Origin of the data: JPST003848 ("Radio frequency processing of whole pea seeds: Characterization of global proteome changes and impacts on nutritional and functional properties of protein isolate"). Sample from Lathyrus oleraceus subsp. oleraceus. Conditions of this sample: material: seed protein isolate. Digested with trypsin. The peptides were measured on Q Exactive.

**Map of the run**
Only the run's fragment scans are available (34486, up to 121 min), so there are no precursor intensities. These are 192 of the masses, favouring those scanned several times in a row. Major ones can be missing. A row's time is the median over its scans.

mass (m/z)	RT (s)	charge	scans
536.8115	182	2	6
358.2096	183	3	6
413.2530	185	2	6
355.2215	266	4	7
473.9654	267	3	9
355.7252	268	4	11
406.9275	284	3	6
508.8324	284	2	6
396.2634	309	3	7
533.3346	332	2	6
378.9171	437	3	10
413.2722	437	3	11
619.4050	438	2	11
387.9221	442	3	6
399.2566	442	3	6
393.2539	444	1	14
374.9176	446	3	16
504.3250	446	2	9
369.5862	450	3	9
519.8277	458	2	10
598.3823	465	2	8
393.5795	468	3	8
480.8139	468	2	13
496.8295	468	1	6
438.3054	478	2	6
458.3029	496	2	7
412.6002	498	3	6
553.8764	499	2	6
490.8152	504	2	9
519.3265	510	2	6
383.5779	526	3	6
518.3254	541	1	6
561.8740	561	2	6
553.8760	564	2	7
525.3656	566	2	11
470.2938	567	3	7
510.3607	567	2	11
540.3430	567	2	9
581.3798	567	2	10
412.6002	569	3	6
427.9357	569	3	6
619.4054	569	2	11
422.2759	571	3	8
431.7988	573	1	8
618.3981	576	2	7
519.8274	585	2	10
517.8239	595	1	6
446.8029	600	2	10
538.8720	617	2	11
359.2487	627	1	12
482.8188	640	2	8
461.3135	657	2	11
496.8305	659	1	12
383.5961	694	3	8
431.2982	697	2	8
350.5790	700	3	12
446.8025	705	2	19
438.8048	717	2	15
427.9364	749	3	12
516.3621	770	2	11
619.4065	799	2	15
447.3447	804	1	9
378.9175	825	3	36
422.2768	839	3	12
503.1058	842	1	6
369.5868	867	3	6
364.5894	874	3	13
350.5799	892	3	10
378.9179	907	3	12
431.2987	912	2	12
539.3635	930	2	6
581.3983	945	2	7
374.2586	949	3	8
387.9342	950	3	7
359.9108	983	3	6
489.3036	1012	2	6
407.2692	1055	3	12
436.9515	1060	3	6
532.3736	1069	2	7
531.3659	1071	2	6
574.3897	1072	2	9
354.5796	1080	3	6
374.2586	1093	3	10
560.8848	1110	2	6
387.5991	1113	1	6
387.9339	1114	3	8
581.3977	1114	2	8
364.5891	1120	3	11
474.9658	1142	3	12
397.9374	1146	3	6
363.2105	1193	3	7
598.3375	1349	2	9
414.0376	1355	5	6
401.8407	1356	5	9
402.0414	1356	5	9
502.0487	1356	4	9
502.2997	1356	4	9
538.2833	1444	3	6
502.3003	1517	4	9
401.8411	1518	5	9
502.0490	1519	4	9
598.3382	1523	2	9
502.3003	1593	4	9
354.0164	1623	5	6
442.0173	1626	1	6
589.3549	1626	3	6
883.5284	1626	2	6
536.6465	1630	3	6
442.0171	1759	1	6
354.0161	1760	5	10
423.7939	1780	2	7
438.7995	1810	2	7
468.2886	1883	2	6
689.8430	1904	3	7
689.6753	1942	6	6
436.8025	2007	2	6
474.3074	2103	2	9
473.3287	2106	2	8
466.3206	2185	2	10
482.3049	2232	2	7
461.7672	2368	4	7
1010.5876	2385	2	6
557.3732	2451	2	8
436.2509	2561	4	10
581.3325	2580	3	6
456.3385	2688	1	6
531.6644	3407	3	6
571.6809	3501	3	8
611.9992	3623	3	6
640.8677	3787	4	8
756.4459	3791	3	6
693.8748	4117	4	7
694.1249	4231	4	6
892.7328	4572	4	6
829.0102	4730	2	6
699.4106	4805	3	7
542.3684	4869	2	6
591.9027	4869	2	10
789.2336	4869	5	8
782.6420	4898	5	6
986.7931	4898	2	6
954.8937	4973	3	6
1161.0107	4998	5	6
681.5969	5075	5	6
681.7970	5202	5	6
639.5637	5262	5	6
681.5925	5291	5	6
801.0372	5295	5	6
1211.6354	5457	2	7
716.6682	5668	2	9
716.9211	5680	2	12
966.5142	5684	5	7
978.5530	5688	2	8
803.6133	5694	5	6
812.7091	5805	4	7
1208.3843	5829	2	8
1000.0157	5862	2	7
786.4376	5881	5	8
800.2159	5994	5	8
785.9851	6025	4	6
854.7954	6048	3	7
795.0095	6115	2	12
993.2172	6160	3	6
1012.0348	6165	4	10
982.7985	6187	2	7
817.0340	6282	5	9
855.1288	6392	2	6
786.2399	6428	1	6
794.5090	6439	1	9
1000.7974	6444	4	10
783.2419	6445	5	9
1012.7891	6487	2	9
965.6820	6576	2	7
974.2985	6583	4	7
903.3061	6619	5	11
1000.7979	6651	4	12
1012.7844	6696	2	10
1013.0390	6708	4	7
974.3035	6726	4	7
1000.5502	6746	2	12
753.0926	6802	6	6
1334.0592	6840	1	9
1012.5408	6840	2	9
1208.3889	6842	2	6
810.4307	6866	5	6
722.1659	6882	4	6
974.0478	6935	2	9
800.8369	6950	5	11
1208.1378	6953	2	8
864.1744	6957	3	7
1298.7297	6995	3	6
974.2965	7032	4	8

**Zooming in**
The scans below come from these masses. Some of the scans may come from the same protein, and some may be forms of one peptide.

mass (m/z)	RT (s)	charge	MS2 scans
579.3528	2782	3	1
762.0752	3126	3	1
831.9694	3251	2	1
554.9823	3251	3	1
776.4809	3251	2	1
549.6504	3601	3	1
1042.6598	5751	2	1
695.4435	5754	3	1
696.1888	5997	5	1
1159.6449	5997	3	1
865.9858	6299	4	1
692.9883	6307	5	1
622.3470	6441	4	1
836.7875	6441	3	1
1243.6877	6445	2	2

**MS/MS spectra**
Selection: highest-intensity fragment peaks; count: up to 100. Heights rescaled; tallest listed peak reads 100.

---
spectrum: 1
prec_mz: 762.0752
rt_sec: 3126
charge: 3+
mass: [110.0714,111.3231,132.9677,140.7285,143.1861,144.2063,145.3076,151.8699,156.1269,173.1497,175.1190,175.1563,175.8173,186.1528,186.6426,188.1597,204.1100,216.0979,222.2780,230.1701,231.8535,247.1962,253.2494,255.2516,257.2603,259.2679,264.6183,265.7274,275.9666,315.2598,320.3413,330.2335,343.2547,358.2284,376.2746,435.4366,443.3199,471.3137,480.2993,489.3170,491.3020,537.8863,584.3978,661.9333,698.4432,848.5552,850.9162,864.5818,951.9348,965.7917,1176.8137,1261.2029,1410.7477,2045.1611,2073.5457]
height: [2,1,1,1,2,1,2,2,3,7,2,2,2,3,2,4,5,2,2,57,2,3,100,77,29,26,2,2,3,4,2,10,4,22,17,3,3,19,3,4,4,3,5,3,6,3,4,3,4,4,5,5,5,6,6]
ID: [+229.1629]-QIINTC[+45.9877]MNDQK[+229.1629]DK[+229.1629] [90%]
What each peak is: {"cleaved tag": 230.17, "b(1)": 358.23, "b(2)": 471.31, "y(1)": 376.27, "a(1)": 330.23, "b(4)": 698.44, "b(3)": 584.40, "y(2)": 491.30, "y(10)²⁺": 850.92, "y(3)": 848.56, "y(4)-NH3²⁺": 480.30, "a(2)": 443.32}

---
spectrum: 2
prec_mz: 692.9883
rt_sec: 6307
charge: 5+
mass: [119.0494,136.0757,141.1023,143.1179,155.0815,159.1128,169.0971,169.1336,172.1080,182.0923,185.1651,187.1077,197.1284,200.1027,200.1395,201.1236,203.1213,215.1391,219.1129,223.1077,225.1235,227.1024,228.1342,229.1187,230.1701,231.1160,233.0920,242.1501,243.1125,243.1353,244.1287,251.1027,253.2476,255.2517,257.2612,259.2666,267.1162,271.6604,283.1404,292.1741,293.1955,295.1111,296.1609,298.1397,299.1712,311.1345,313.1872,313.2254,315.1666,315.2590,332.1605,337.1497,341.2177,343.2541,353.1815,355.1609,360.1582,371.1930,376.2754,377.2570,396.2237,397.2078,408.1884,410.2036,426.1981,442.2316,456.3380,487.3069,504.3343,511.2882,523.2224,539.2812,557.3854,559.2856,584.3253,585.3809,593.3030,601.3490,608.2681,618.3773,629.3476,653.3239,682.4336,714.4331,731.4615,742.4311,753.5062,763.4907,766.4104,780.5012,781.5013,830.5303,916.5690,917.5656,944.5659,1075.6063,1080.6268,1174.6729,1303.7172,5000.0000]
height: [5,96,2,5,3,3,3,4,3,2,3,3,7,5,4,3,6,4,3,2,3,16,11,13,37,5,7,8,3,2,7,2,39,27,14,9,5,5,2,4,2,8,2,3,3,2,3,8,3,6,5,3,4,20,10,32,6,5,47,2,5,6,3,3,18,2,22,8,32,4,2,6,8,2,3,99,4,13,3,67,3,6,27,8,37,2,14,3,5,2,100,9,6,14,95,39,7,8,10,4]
ID: (tmt)-LLEPVYMVEIQAPEQALGGIYSVLNQK(tmt) [99%]
What each peak is: {"b(5)": 781.50, "b(3)": 585.38, "imm(Y)": 136.08, "b(6)": 944.57, "y(3)": 618.38, "y(1)": 376.28, "b(7)": 1075.61, "y(4)": 731.46, "cleaved tag": 230.17, "y(2)": 504.33, "int PEQ": 355.16, "b(4)": 682.43, "b(2)": 456.34, "b(1)": 343.25, "int QAPE": 426.20, "int EP": 227.10, "a(5)": 753.51, "y(6)": 917.57, "y(3)-NH3": 601.35, "int VE": 229.12, "int LN": 228.13, "int EIQ-H2O": 353.18, "b(9)": 1303.72, "y(5)": 830.53, "y(2)-NH3": 487.31, "b(8)": 1174.67, "y(4)-NH3": 714.43, "a(3)": 557.39, "int YM": 295.11, "int IQ": 242.15, "y(7)": 1080.63, "int PV": 197.13, "int YS-H2O": 233.09, "int PEQAL": 539.28, "a(6)": 916.57, "a(1)": 315.26, "int MVE": 360.16, "int MV-CO": 203.12, "int QA": 200.10, "int MV": 231.12, "int EIQ": 371.19, "int YM-CO": 267.12, "int LN-CO": 200.14, "int LE-CO": 215.14, "int PV-CO": 169.13, "int LGGI": 341.22, "int AP": 169.10, "int QA-CO": 172.11, "int APE": 298.14, "int VE-CO": 201.12, "int SV": 187.11, "int LE-H2O": 225.12, "int IQA": 313.19, "int ALGG": 299.17, "int SV-CO": 159.11, "b(5)-H2O": 763.49, "int PEQ-H2O": 337.15, "int EIQA": 442.23, "int YS-CO": 223.11, "int LE": 243.14, "int YS": 251.10, "int YMVE": 523.22, "int AP-CO": 141.10}

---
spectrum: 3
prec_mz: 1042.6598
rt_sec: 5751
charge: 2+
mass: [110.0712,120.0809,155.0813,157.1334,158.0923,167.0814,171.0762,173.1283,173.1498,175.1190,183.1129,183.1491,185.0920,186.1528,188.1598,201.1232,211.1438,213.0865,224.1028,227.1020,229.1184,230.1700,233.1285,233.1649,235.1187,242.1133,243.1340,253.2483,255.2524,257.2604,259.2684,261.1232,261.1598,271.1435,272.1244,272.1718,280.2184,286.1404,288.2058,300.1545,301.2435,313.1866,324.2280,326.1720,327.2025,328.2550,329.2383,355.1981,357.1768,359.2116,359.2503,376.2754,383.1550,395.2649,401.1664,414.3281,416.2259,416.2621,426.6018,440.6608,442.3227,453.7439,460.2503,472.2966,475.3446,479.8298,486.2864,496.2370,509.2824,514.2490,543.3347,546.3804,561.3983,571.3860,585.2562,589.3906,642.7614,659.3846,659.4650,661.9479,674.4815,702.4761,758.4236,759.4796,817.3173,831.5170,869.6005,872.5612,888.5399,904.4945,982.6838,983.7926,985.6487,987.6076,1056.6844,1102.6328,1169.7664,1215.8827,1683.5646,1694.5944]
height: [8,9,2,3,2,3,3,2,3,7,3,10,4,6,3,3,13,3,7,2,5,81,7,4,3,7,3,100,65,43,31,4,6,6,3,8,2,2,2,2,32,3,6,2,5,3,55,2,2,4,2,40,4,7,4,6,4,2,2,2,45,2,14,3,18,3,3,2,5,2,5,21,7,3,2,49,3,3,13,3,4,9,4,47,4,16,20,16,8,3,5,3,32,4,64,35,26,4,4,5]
ID: (tmt)-VIFIEGVDIPIIAVK(tmt) [99%]
What each peak is: {"cleaved tag": 230.17, "b(1)": 329.24, "b(3)": 589.39, "b(2)": 442.32, "y(1)": 376.28, "b(8)": 1102.63, "a(1)": 301.24, "y(3)": 546.38, "y(6)": 869.60, "y(2)": 475.34, "b(5)": 831.52, "y(4)": 659.47, "imm(F)": 120.08, "b(4)": 702.48, "b(6)": 888.54, "a(3)": 561.40, "int PIIA": 395.26, "int IPI": 324.23, "a(2)": 414.33, "y(7)": 982.68, "b(7)": 987.61, "int EGVD": 401.17, "a(4)": 674.48, "b(3)-H2O": 571.39, "int GVD": 272.12, "y(1)-NH3": 359.25, "int DIP": 326.17, "int IEG": 300.15, "int EGV": 286.14}

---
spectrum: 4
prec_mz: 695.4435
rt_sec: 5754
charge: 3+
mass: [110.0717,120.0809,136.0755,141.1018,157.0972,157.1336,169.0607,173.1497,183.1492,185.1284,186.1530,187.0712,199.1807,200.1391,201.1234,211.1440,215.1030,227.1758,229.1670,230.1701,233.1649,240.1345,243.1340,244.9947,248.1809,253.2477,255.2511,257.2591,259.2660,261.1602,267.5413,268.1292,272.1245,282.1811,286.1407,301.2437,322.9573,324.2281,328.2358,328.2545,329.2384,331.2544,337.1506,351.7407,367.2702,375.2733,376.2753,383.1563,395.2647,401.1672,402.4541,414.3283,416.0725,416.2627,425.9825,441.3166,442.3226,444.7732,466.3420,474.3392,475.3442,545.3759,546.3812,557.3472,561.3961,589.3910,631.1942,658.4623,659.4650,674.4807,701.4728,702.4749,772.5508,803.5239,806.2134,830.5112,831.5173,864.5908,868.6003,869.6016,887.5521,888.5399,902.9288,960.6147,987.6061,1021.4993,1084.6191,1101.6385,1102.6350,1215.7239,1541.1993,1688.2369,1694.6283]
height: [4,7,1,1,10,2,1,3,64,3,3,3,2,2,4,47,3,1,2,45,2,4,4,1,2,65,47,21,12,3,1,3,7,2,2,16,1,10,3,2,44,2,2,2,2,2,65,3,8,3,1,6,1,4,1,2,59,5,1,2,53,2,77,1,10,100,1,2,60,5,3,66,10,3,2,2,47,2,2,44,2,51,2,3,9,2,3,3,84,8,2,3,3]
Same neutral mass as scan 3, at another charge and at about the same time. Shared peaks include scan 3's b(6), b(7), b(8), y(1), y(2), y(3), y(4) and y(6).
ID: (tmt)-VIFIEGVDIPIIAVK(tmt) [99%]
What each peak is: {"b(3)": 589.39, "b(8)": 1102.64, "y(3)": 546.38, "b(4)": 702.47, "y(1)": 376.28, "int IP-CO": 183.15, "y(4)": 659.47, "b(2)": 442.32, "y(2)": 475.34, "b(6)": 888.54, "int IP": 211.14, "b(5)": 831.52, "cleaved tag": 230.17, "y(6)": 869.60, "b(1)": 329.24, "a(1)": 301.24, "int IPI": 324.23, "int GV": 157.10, "y(5)": 772.55, "a(3)": 561.40, "b(7)": 987.61, "int PIIA": 395.26, "b(9)": 1215.72, "int GVD": 272.12, "imm(F)": 120.08, "a(2)": 414.33, "a(4)": 674.48, "int IE": 243.13, "int EG": 187.07, "b(8)-H2O": 1084.62, "int EGVD": 401.17, "int IA": 185.13, "int IF": 261.16, "a(5)": 803.52, "int EGV-H2O": 268.13, "int VD": 215.10, "int II-CO": 199.18, "int IA-CO": 157.13, "int IF-CO": 233.16, "int EGV": 286.14, "int EG-H2O": 169.06, "int II": 227.18}

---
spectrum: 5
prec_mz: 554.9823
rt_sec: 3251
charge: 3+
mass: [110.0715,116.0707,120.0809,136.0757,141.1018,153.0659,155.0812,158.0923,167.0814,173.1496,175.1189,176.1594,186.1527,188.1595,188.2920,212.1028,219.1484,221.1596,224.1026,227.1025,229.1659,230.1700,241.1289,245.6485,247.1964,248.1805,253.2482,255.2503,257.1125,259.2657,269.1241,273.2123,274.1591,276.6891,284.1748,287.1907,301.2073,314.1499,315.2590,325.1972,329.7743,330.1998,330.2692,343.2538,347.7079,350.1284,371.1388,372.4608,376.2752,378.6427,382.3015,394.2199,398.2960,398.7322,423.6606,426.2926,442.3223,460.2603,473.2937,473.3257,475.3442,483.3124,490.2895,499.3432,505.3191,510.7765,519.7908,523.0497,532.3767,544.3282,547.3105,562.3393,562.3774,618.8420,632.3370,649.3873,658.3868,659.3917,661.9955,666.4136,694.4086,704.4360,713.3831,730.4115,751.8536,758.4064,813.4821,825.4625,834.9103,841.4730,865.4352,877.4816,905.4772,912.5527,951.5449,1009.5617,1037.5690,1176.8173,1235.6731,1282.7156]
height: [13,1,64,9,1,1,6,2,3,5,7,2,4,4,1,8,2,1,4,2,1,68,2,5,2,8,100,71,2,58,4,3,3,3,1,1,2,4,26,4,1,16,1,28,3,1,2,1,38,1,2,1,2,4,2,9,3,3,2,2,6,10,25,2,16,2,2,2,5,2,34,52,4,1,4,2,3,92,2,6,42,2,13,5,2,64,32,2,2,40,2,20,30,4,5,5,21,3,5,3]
ID: (tmt)-IM(ox)GPNFVPGEK(tmt) [99%]
What each peak is: {"y(4)": 659.39, "cleaved tag": 230.17, "imm(F)": 120.08, "b(5)": 758.41, "y(3)": 562.34, "b(5)-CH4SO": 694.41, "b(6)-CH4SO": 841.47, "y(1)": 376.28, "b(3)": 547.31, "b(6)": 905.48, "b(1)": 343.25, "a(1)": 315.26, "b(2)": 490.29, "a(6)": 877.48, "y(2)": 505.32, "y(4)²⁺": 330.20, "b(3)-CH4SO": 483.31, "b(2)-CH4SO": 426.29, "int PN": 212.10, "int GP": 155.08, "a(5)": 730.41, "int GPN": 269.12, "y(3)-H2O": 544.33}

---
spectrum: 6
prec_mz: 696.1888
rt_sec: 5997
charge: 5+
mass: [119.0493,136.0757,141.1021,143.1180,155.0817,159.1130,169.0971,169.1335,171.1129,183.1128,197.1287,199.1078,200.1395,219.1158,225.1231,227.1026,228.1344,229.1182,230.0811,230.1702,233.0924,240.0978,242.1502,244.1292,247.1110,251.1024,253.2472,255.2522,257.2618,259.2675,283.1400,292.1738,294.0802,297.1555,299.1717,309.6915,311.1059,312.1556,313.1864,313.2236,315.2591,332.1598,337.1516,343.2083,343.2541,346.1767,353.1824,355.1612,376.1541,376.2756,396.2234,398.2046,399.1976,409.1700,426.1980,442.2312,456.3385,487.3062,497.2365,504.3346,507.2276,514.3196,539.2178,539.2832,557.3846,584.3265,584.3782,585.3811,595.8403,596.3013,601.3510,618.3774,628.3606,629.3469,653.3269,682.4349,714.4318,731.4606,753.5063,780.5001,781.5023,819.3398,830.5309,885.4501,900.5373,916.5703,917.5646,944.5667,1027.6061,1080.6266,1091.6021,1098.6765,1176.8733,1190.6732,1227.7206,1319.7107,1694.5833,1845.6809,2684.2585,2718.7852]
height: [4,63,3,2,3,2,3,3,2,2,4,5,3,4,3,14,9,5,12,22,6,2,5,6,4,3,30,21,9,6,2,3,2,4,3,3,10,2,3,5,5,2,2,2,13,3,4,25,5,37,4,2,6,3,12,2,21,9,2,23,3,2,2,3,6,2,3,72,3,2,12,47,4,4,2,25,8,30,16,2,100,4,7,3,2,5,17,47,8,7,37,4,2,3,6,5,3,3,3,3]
Relative to scan 2, this peptide measures about 16.00 Da heavier. The peaks in common include scan 2's b(6), y(1), y(2), y(3), y(4), y(5), y(6) and y(7). Shifted by that mass: that scan's b(7) to 1091.60, b(8) to 1190.67, b(9) to 1319.71.
ID: (tmt)-LLEPVYM(ox)VEIQAPEQALGGIYSVLNQK(tmt) [99%]
What each peak is: {"b(5)": 781.50, "b(3)": 585.38, "imm(Y)": 136.08, "b(6)": 944.57, "y(3)": 618.38, "b(7)": 1091.60, "y(1)": 376.28, "y(4)": 731.46, "b(4)": 682.43, "int PEQ": 355.16, "y(2)": 504.33, "cleaved tag": 230.17, "b(2)": 456.34, "y(6)": 917.56, "a(5)": 753.51, "int EP": 227.10, "b(1)": 343.25, "y(3)-NH3": 601.35, "int QAPE": 426.20, "int YM(ox)": 311.11, "y(2)-NH3": 487.31, "int LN": 228.13, "y(4)-NH3": 714.43, "b(7)-CH4SO": 1027.61, "y(7)": 1080.63, "y(5)": 830.53, "a(3)": 557.38, "int YS-H2O": 233.09, "int IQ": 242.15, "int M(ox)VE": 376.15, "int EP-CO": 199.11, "b(9)": 1319.71, "a(6)": 916.57, "int VE": 229.12, "a(1)": 315.26, "int M(ox)V": 247.11, "int PV": 197.13, "int M(ox)V-CO": 219.12, "int QAP": 297.16, "int IQA": 313.19, "int PVYM(ox)": 507.23, "b(8)": 1190.67, "int PEQAL": 539.28, "int AP": 169.10, "int ALGG": 299.17, "int YS": 251.10, "y(3)²⁺": 309.69, "int LN-CO": 200.14, "int PV-CO": 169.13, "int AP-CO": 141.10, "int YM(ox)VE": 539.22, "int PEQALG": 596.30, "int EIQA": 442.23, "int LG-CO": 143.12, "int LG": 171.11, "int PEQ-H2O": 337.15, "y(6)-NH3": 900.54}

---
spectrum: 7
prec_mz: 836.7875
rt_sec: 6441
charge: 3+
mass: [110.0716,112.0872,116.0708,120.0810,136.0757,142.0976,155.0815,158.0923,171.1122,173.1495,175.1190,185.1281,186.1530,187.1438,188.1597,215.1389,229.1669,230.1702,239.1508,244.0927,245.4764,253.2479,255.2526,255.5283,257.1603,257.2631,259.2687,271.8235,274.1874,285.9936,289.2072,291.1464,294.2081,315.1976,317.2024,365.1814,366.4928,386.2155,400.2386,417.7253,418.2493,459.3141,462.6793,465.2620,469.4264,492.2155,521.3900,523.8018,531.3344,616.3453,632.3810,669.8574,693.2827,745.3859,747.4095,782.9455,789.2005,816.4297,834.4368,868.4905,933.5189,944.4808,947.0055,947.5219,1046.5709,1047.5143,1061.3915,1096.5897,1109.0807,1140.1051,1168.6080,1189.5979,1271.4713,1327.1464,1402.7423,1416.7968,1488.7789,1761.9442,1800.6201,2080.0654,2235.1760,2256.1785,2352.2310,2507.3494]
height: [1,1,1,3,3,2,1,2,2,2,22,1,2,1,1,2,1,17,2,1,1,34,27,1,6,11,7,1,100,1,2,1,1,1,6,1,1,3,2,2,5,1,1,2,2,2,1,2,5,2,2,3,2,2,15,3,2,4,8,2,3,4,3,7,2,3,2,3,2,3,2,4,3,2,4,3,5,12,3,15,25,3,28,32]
ID: no confident match

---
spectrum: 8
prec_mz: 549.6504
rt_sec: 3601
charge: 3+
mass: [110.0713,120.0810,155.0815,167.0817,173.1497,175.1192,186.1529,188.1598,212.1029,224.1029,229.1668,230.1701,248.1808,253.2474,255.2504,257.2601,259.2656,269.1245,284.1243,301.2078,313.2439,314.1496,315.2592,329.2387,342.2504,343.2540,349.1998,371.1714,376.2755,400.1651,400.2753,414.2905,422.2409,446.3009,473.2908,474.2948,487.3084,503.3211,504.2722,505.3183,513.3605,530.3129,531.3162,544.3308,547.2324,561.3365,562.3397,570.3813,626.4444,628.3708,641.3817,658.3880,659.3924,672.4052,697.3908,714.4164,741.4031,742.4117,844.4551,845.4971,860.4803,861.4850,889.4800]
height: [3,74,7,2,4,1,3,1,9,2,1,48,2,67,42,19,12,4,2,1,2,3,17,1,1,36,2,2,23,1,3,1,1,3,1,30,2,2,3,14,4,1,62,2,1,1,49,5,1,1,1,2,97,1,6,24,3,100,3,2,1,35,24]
Against scan 5, the neutral mass is about 16.00 Da lighter. The peaks in common include scan 5's b(1), y(1), y(2), y(3) and y(4). Shifted by that mass: scan 5's b(2) to 474.29, b(3) to 531.32, b(5) to 742.41, b(6) to 889.48.
ID: (tmt)-IMGPNFVPGEK(tmt) [99%]
What each peak is: {"b(5)": 742.41, "y(4)": 659.39, "imm(F)": 120.08, "b(3)": 531.32, "y(3)": 562.34, "cleaved tag": 230.17, "b(1)": 343.25, "a(6)": 861.49, "b(2)": 474.29, "b(6)": 889.48, "a(5)": 714.42, "y(1)": 376.28, "a(1)": 315.26, "y(2)": 505.32, "int PN": 212.10, "int GP": 155.08, "int GPN": 269.12, "a(2)": 446.30, "a(3)": 503.32, "int PGE": 284.12, "y(3)-H2O": 544.33, "y(2)-H2O": 487.31, "b(4)": 628.37, "int MGPN": 400.17, "y(4)-H2O": 641.38}

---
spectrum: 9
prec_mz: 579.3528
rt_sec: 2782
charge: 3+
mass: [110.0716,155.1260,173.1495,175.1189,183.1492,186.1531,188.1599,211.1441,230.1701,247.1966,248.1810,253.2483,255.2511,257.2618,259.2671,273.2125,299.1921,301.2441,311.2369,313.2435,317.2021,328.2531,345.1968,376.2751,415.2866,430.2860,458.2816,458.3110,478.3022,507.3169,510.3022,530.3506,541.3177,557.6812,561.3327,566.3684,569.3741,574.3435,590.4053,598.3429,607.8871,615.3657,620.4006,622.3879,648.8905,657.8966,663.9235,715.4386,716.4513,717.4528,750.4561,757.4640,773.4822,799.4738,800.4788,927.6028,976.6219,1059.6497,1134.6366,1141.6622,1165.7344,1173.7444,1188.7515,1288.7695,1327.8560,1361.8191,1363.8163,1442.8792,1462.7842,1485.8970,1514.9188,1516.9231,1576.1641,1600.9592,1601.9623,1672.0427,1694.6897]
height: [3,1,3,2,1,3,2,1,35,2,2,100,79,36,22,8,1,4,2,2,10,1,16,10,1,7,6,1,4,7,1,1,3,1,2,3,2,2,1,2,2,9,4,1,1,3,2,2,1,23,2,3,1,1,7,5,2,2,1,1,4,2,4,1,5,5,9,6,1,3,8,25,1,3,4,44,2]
ID: (tmt)-DLM(ox)GK(tmt)PLMK(tmt) [99%]
What each peak is: {"cleaved tag": 230.17, "y(4)": 717.45, "b(1)": 345.20, "y(1)": 376.28, "a(1)": 317.20, "b(7)²⁺": 615.37, "y(2)": 507.32, "a(2)": 430.29, "b(2)": 458.28, "y(8)-CH4SO": 1327.86, "y(3)": 620.40, "b(7)-CH4SO": 1165.73, "y(6)²⁺": 566.37, "b(3)-CH4SO": 541.32, "b(4)-CH4SO": 598.34, "b(5)²⁺": 510.30}

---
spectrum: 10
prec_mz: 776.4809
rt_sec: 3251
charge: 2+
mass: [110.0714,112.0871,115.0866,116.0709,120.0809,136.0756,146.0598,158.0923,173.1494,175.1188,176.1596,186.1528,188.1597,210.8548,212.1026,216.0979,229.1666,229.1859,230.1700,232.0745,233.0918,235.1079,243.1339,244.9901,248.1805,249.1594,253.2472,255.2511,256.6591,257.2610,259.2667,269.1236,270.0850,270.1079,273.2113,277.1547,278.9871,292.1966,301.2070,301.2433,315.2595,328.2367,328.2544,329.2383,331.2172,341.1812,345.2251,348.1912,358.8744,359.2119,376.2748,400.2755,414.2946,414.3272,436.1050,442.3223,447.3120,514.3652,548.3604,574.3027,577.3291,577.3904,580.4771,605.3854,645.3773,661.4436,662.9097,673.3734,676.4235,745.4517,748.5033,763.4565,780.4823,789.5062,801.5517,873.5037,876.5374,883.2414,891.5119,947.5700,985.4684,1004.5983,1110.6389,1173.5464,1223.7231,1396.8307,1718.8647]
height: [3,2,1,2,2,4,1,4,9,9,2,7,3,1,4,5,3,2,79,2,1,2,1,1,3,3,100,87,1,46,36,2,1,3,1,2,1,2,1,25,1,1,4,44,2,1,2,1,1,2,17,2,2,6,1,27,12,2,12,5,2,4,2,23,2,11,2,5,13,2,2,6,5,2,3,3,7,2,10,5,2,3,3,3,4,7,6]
ID: (tmt)-VIYASQLTAK(tmt) [99%]
What each peak is: {"cleaved tag": 230.17, "b(1)": 329.24, "b(2)": 442.32, "a(1)": 301.24, "b(3)": 605.39, "y(1)": 376.27, "b(4)": 676.42, "y(2)": 447.31, "y(3)": 548.36, "y(4)": 661.44, "b(6)": 891.51, "y(6)": 876.54, "b(5)": 763.46, "a(2)": 414.33, "y(7)": 947.57, "imm(Y)": 136.08, "a(3)": 577.39, "y(9)": 1223.72, "b(6)-H2O": 873.50, "y(8)": 1110.64, "b(7)": 1004.60, "b(5)-H2O": 745.45, "y(5)": 789.51, "int IYA": 348.19}

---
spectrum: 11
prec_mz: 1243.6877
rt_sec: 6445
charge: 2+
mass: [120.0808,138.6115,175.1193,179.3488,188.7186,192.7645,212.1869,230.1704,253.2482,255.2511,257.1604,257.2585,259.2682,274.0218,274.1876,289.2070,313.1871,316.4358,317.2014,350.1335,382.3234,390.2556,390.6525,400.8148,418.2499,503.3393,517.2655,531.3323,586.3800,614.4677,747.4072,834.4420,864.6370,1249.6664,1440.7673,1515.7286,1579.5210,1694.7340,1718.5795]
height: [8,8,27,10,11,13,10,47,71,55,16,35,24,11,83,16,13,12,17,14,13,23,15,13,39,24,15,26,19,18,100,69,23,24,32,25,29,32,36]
ID: (tmt)-STLTDSLVAAAGIIAQEVAGDVR [90%]
What each peak is: {"b(5)": 747.41, "y(2)": 274.19, "b(6)": 834.44, "cleaved tag": 230.17, "b(2)": 418.25, "y(15)": 1440.77, "y(1)": 175.12, "b(3)": 531.33, "a(3)": 503.34, "a(2)": 390.26, "b(1)": 317.20, "a(1)": 289.21, "y(2)-NH3": 257.16, "y(5)": 517.27, "int IAQ": 313.19}

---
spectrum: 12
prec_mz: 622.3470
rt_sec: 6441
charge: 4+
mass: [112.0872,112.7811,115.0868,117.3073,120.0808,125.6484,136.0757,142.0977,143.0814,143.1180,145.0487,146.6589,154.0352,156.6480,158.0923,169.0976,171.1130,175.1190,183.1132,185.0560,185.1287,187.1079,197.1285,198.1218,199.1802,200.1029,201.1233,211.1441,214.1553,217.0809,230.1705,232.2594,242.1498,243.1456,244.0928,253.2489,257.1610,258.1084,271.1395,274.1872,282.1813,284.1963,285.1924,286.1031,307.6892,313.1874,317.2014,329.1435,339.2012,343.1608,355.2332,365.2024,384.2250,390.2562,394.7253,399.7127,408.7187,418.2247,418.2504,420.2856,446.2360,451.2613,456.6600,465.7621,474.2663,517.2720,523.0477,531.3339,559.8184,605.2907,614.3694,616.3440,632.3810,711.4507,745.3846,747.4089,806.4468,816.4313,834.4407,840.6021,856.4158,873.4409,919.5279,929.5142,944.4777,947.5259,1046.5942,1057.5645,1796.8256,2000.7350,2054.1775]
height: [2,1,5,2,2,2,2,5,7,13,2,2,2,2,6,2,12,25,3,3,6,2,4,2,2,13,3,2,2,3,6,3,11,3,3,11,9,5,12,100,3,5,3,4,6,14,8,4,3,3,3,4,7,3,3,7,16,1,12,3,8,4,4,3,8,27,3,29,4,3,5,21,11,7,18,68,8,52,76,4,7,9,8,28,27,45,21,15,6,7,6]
Same neutral mass as scan 11, at another charge and at about the same time. Recurring here: scan 11's b(1), b(2), b(3), b(5), b(6), y(1), y(2) and y(5).
ID: (tmt)-STLTDSLVAAAGIIAQEVAGDVR [99%]
What each peak is: {"y(2)": 274.19, "b(6)": 834.44, "b(5)": 747.41, "b(6)-H2O": 816.43, "b(7)": 947.53, "b(3)": 531.33, "b(7)-H2O": 929.51, "y(5)": 517.27, "y(9)": 944.48, "y(1)": 175.12, "y(6)": 616.34, "b(8)": 1046.59, "y(7)": 745.38, "y(10)": 1057.56, "int IAQ": 313.19, "int VA-CO": 143.12, "int AQ": 200.10, "int AAAG": 271.14, "b(2)": 418.25, "int VA": 171.11, "int VAA": 242.15, "b(4)": 632.38, "y(2)-NH3": 257.16, "y(8)": 873.44, "y(4)": 446.24, "a(7)": 919.53, "a(6)": 806.45, "b(1)": 317.20, "int AA": 143.08, "y(8)-NH3": 856.42, "cleaved tag": 230.17, "int IA": 185.13, "y(1)-NH3": 158.09, "int LVA": 284.20, "b(4)-H2O": 614.37, "int AA-CO": 115.09, "int QE": 258.11, "int AQE": 329.14, "int LVAA": 355.23, "int AGD": 244.09, "int VAGD": 343.16, "a(2)": 390.26, "int TD": 217.08, "int SL-H2O": 183.11, "int SL": 201.12, "imm(R-NH3)": 112.09}

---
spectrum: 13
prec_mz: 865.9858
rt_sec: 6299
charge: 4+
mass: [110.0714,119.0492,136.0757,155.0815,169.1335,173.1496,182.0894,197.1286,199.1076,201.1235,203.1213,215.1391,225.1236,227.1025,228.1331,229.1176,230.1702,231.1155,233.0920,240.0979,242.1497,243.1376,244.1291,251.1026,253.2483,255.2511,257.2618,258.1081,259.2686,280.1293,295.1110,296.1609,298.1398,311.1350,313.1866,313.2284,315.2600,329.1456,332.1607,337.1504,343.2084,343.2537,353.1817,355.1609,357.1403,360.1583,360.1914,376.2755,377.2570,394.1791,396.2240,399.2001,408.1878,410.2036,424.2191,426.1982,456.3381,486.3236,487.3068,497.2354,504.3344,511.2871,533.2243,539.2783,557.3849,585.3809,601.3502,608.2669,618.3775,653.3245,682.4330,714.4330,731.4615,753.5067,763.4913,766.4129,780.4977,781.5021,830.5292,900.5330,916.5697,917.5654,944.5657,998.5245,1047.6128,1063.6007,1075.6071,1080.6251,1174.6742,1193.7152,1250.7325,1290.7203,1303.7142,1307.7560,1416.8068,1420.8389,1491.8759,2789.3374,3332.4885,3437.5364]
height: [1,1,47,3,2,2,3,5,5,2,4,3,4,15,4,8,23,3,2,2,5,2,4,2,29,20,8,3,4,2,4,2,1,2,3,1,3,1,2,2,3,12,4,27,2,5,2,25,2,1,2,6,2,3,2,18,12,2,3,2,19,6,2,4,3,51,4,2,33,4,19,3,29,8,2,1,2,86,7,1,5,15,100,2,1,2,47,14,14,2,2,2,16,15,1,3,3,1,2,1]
Same neutral mass as scan 2, in a different charge state and at about the same time. Shared peaks include that scan's b(9), y(1), y(2), y(3), y(4), y(5), y(6) and y(7).
ID: (tmt)-LLEPVYMVEIQAPEQALGGIYSVLNQK(tmt) [99%]
What each peak is: {"b(6)": 944.57, "b(5)": 781.50, "b(3)": 585.38, "b(7)": 1075.61, "imm(Y)": 136.08, "y(3)": 618.38, "y(4)": 731.46, "int PEQ": 355.16, "y(1)": 376.28, "cleaved tag": 230.17, "y(2)": 504.33, "b(4)": 682.43, "int QAPE": 426.20, "b(9)": 1303.71, "int EP": 227.10, "y(6)": 917.57, "y(10)": 1307.76, "y(7)": 1080.63, "b(8)": 1174.67, "b(1)": 343.25, "b(2)": 456.34, "int VE": 229.12, "a(5)": 753.51, "y(5)": 830.53, "int EP-CO": 199.11, "a(6)": 916.57, "int IQ": 242.15, "int MVE": 360.16, "int PV": 197.13, "int YM": 295.11, "y(3)-NH3": 601.35, "int MV-CO": 203.12, "int PEQAL": 539.28, "int LN": 228.13, "a(3)": 557.38, "y(4)-NH3": 714.43, "y(12)": 1491.88, "a(1)": 315.26, "y(11)": 1420.84, "int MV": 231.12, "int EQ": 258.11, "y(2)-NH3": 487.31, "int IQA": 313.19, "int APE-H2O": 280.13, "y(8)": 1193.72, "y(7)-NH3": 1063.60, "int YS-H2O": 233.09, "y(2)-H2O": 486.32, "int PEQ-H2O": 337.15, "int PV-CO": 169.13, "y(9)": 1250.73, "int EQ-H2O": 240.10, "int VE-CO": 201.12, "y(10)-NH3": 1290.72, "b(5)-H2O": 763.49, "int EQA-H2O": 311.14, "int PVY": 360.19, "int YS": 251.10, "b(10)": 1416.81, "int VYM": 394.18, "a(7)": 1047.61, "int EQA": 329.15, "y(6)-NH3": 900.53, "int APE": 298.14}

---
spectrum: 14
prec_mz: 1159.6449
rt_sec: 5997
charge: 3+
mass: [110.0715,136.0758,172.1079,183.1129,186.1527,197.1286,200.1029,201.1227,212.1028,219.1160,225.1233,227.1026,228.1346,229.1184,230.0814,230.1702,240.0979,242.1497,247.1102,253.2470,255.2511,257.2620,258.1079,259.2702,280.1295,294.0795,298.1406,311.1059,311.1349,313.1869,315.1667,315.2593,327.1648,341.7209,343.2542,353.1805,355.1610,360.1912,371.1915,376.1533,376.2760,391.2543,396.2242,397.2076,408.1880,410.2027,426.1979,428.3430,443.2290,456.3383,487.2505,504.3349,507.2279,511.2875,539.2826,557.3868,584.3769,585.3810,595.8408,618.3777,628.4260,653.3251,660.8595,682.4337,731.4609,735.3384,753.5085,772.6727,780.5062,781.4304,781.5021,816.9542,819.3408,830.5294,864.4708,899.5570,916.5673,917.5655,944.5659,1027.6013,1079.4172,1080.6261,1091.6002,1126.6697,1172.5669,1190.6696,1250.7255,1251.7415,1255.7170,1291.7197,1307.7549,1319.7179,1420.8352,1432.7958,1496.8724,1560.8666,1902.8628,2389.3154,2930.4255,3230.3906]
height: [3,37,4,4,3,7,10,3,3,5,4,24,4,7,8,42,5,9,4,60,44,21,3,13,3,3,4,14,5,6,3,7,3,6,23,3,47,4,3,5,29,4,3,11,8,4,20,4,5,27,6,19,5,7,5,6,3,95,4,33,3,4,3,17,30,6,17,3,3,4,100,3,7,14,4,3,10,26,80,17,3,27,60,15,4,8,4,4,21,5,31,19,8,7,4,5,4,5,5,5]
Same neutral mass as scan 6, at another charge and at about the same time. The peaks in common include scan 6's b(9), y(1), y(2), y(3), y(4), y(5), y(6) and y(7).
ID: (tmt)-LLEPVYM(ox)VEIQAPEQALGGIYSVLNQK(tmt) [99%]
What each peak is: {"b(5)": 781.50, "b(3)": 585.38, "b(6)": 944.57, "b(7)": 1091.60, "int PEQ": 355.16, "cleaved tag": 230.17, "imm(Y)": 136.08, "y(3)": 618.38, "y(10)": 1307.75, "y(4)": 731.46, "y(1)": 376.28, "b(2)": 456.34, "y(7)": 1080.63, "y(6)": 917.57, "int EP": 227.10, "b(1)": 343.25, "b(9)-CH4SO": 1255.72, "int QAPE": 426.20, "b(9)": 1319.72, "y(2)": 504.33, "b(4)": 682.43, "a(5)": 753.51, "b(7)-CH4SO": 1027.60, "b(8)-CH4SO": 1126.67, "y(5)": 830.53, "int YM(ox)": 311.11, "int QA": 200.10, "a(6)": 916.57, "int IQ": 242.15, "b(8)": 1190.67, "y(11)": 1420.84, "a(1)": 315.26, "int PV": 197.13, "int VE": 229.12, "b(10)": 1432.80, "int IQA": 313.19, "int PVYM(ox)VE": 735.34, "a(3)": 557.39, "int PVYM(ox)": 507.23, "int M(ox)V-CO": 219.12, "b(11)": 1560.87, "int PEQAL": 539.28, "a(9)": 1291.72, "int EQ-H2O": 240.10, "int M(ox)VE": 376.15, "int LN": 228.13, "int PVY": 360.19, "int APE": 298.14, "int QA-CO": 172.11, "int M(ox)V": 247.11, "y(9)": 1250.73, "a(2)": 428.34, "int EQ": 258.11, "int EIQ": 371.19, "y(6)-H2O": 899.56, "int EIQ-H2O": 353.18, "int VE-CO": 201.12, "int APE-H2O": 280.13}

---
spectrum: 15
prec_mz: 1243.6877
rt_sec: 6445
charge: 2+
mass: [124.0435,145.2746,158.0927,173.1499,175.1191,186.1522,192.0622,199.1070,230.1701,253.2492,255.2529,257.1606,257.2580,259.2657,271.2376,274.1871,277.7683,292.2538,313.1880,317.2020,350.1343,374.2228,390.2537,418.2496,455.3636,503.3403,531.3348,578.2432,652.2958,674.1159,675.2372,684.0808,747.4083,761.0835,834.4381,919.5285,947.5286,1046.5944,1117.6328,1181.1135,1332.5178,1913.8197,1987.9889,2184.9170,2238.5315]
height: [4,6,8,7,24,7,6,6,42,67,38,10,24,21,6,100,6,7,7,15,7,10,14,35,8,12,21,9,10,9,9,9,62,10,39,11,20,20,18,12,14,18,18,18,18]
The same precursor as scan 11 and at about the same time. Recurring here: that scan's b(1), b(2), b(3), b(5), b(6), y(1) and y(2).
ID: (tmt)-STLTDSLVAAAGIIAQEVAGDVR [90%]
What each peak is: {"y(2)": 274.19, "b(5)": 747.41, "cleaved tag": 230.17, "b(6)": 834.44, "b(2)": 418.25, "y(1)": 175.12, "b(3)": 531.33, "b(8)": 1046.59, "b(7)": 947.53, "b(9)": 1117.63, "b(1)": 317.20, "a(2)": 390.25, "a(3)": 503.34, "a(7)": 919.53, "y(2)-NH3": 257.16, "y(1)-NH3": 158.09, "int IAQ": 313.19}

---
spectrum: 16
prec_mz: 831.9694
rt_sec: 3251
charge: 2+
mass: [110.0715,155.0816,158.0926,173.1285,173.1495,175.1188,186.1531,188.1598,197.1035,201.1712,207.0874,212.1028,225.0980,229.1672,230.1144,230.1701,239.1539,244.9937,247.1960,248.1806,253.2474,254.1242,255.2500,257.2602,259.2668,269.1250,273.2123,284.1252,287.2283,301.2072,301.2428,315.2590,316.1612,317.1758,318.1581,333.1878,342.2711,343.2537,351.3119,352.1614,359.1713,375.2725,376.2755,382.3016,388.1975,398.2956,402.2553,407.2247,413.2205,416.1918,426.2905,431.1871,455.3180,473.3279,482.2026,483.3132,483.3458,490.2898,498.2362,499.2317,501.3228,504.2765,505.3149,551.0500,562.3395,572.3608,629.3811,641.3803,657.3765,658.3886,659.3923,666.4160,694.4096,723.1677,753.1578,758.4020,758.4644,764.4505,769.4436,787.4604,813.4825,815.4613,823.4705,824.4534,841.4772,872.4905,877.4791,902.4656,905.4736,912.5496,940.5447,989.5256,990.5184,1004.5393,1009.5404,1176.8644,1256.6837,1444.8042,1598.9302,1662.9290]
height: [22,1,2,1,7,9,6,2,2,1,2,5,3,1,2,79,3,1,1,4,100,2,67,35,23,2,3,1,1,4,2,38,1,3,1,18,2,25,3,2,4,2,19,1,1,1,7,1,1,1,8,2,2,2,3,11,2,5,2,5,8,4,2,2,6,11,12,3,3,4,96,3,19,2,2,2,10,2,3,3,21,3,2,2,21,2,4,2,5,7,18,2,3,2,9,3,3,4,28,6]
The same neutral mass as scan 5, at another charge and at about the same time. Shared peaks include scan 5's b(1), b(2), b(5), b(6), y(1), y(2), y(3) and y(4).
ID: (tmt)-IM(ox)GPNFVPGEK(tmt) [99%]
What each peak is: {"y(4)": 659.39, "cleaved tag": 230.17, "a(1)": 315.26, "b(1)": 343.25, "b(6)-CH4SO": 841.48, "b(5)-CH4SO": 694.41, "y(1)": 376.28, "b(7)-CH4SO": 940.54, "b(3)-CH4SO": 483.31, "y(5)": 758.46, "b(2)-CH4SO": 426.29, "y(3)": 562.34, "prec": 1662.93, "b(6)": 905.47, "b(2)": 490.29, "int PNF": 359.17, "a(6)": 877.48, "y(10)-CH4SO": 1256.68, "y(4)-H2O": 641.38, "b(5)": 758.40, "y(2)": 505.31, "b(7)": 1004.54, "int GPN": 269.13, "int GPNF": 416.19, "int PGE": 284.13}

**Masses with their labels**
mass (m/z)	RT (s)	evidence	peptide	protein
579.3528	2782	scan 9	(tmt)-DLM(ox)GK(tmt)PLMK(tmt)	Pre-tRNA nuclear export protein (A0A9D4W256)
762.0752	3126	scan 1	[+229.1629]-QIINTC[+45.9877]MNDQK[+229.1629]DK[+229.1629]	Pre-tRNA nuclear export protein (A0A9D4W256)
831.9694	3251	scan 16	(tmt)-IM(ox)GPNFVPGEK(tmt)	a variant or close relative of Pre-tRNA nuclear export protein (A0A9D4W256)
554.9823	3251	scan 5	(tmt)-IM(ox)GPNFVPGEK(tmt)	a variant or close relative of Pre-tRNA nuclear export protein (A0A9D4W256)
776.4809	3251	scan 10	(tmt)-VIYASQLTAK(tmt)	a variant or close relative of Pre-tRNA nuclear export protein (A0A9D4W256)
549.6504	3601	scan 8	(tmt)-IMGPNFVPGEK(tmt)	a variant or close relative of Pre-tRNA nuclear export protein (A0A9D4W256)
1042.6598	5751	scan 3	(tmt)-VIFIEGVDIPIIAVK(tmt)	arginine--tRNA ligase (A0A9D5AWN3)
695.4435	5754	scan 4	(tmt)-VIFIEGVDIPIIAVK(tmt)	arginine--tRNA ligase (A0A9D5AWN3)
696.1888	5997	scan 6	(tmt)-LLEPVYM(ox)VEIQAPEQALGGIYSVLNQK(tmt)	Pre-tRNA nuclear export protein (A0A9D4W256)
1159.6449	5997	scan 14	(tmt)-LLEPVYM(ox)VEIQAPEQALGGIYSVLNQK(tmt)	Pre-tRNA nuclear export protein (A0A9D4W256)
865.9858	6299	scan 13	(tmt)-LLEPVYMVEIQAPEQALGGIYSVLNQK(tmt)	Pre-tRNA nuclear export protein (A0A9D4W256)
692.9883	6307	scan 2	(tmt)-LLEPVYMVEIQAPEQALGGIYSVLNQK(tmt)	Pre-tRNA nuclear export protein (A0A9D4W256)
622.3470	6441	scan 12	(tmt)-STLTDSLVAAAGIIAQEVAGDVR	Pre-tRNA nuclear export protein (A0A9D4W256)
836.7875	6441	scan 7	unknown	-
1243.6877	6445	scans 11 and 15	(tmt)-STLTDSLVAAAGIIAQEVAGDVR	Pre-tRNA nuclear export protein (A0A9D4W256)

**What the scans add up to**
- Scans 1, 2, 5, 6, 8, 9, 10, 11, 12, 13, 14, 15 and 16: 6 peptides of Pre-tRNA nuclear export protein (KIW84_061329, A0A9D4W256) or of its close relatives.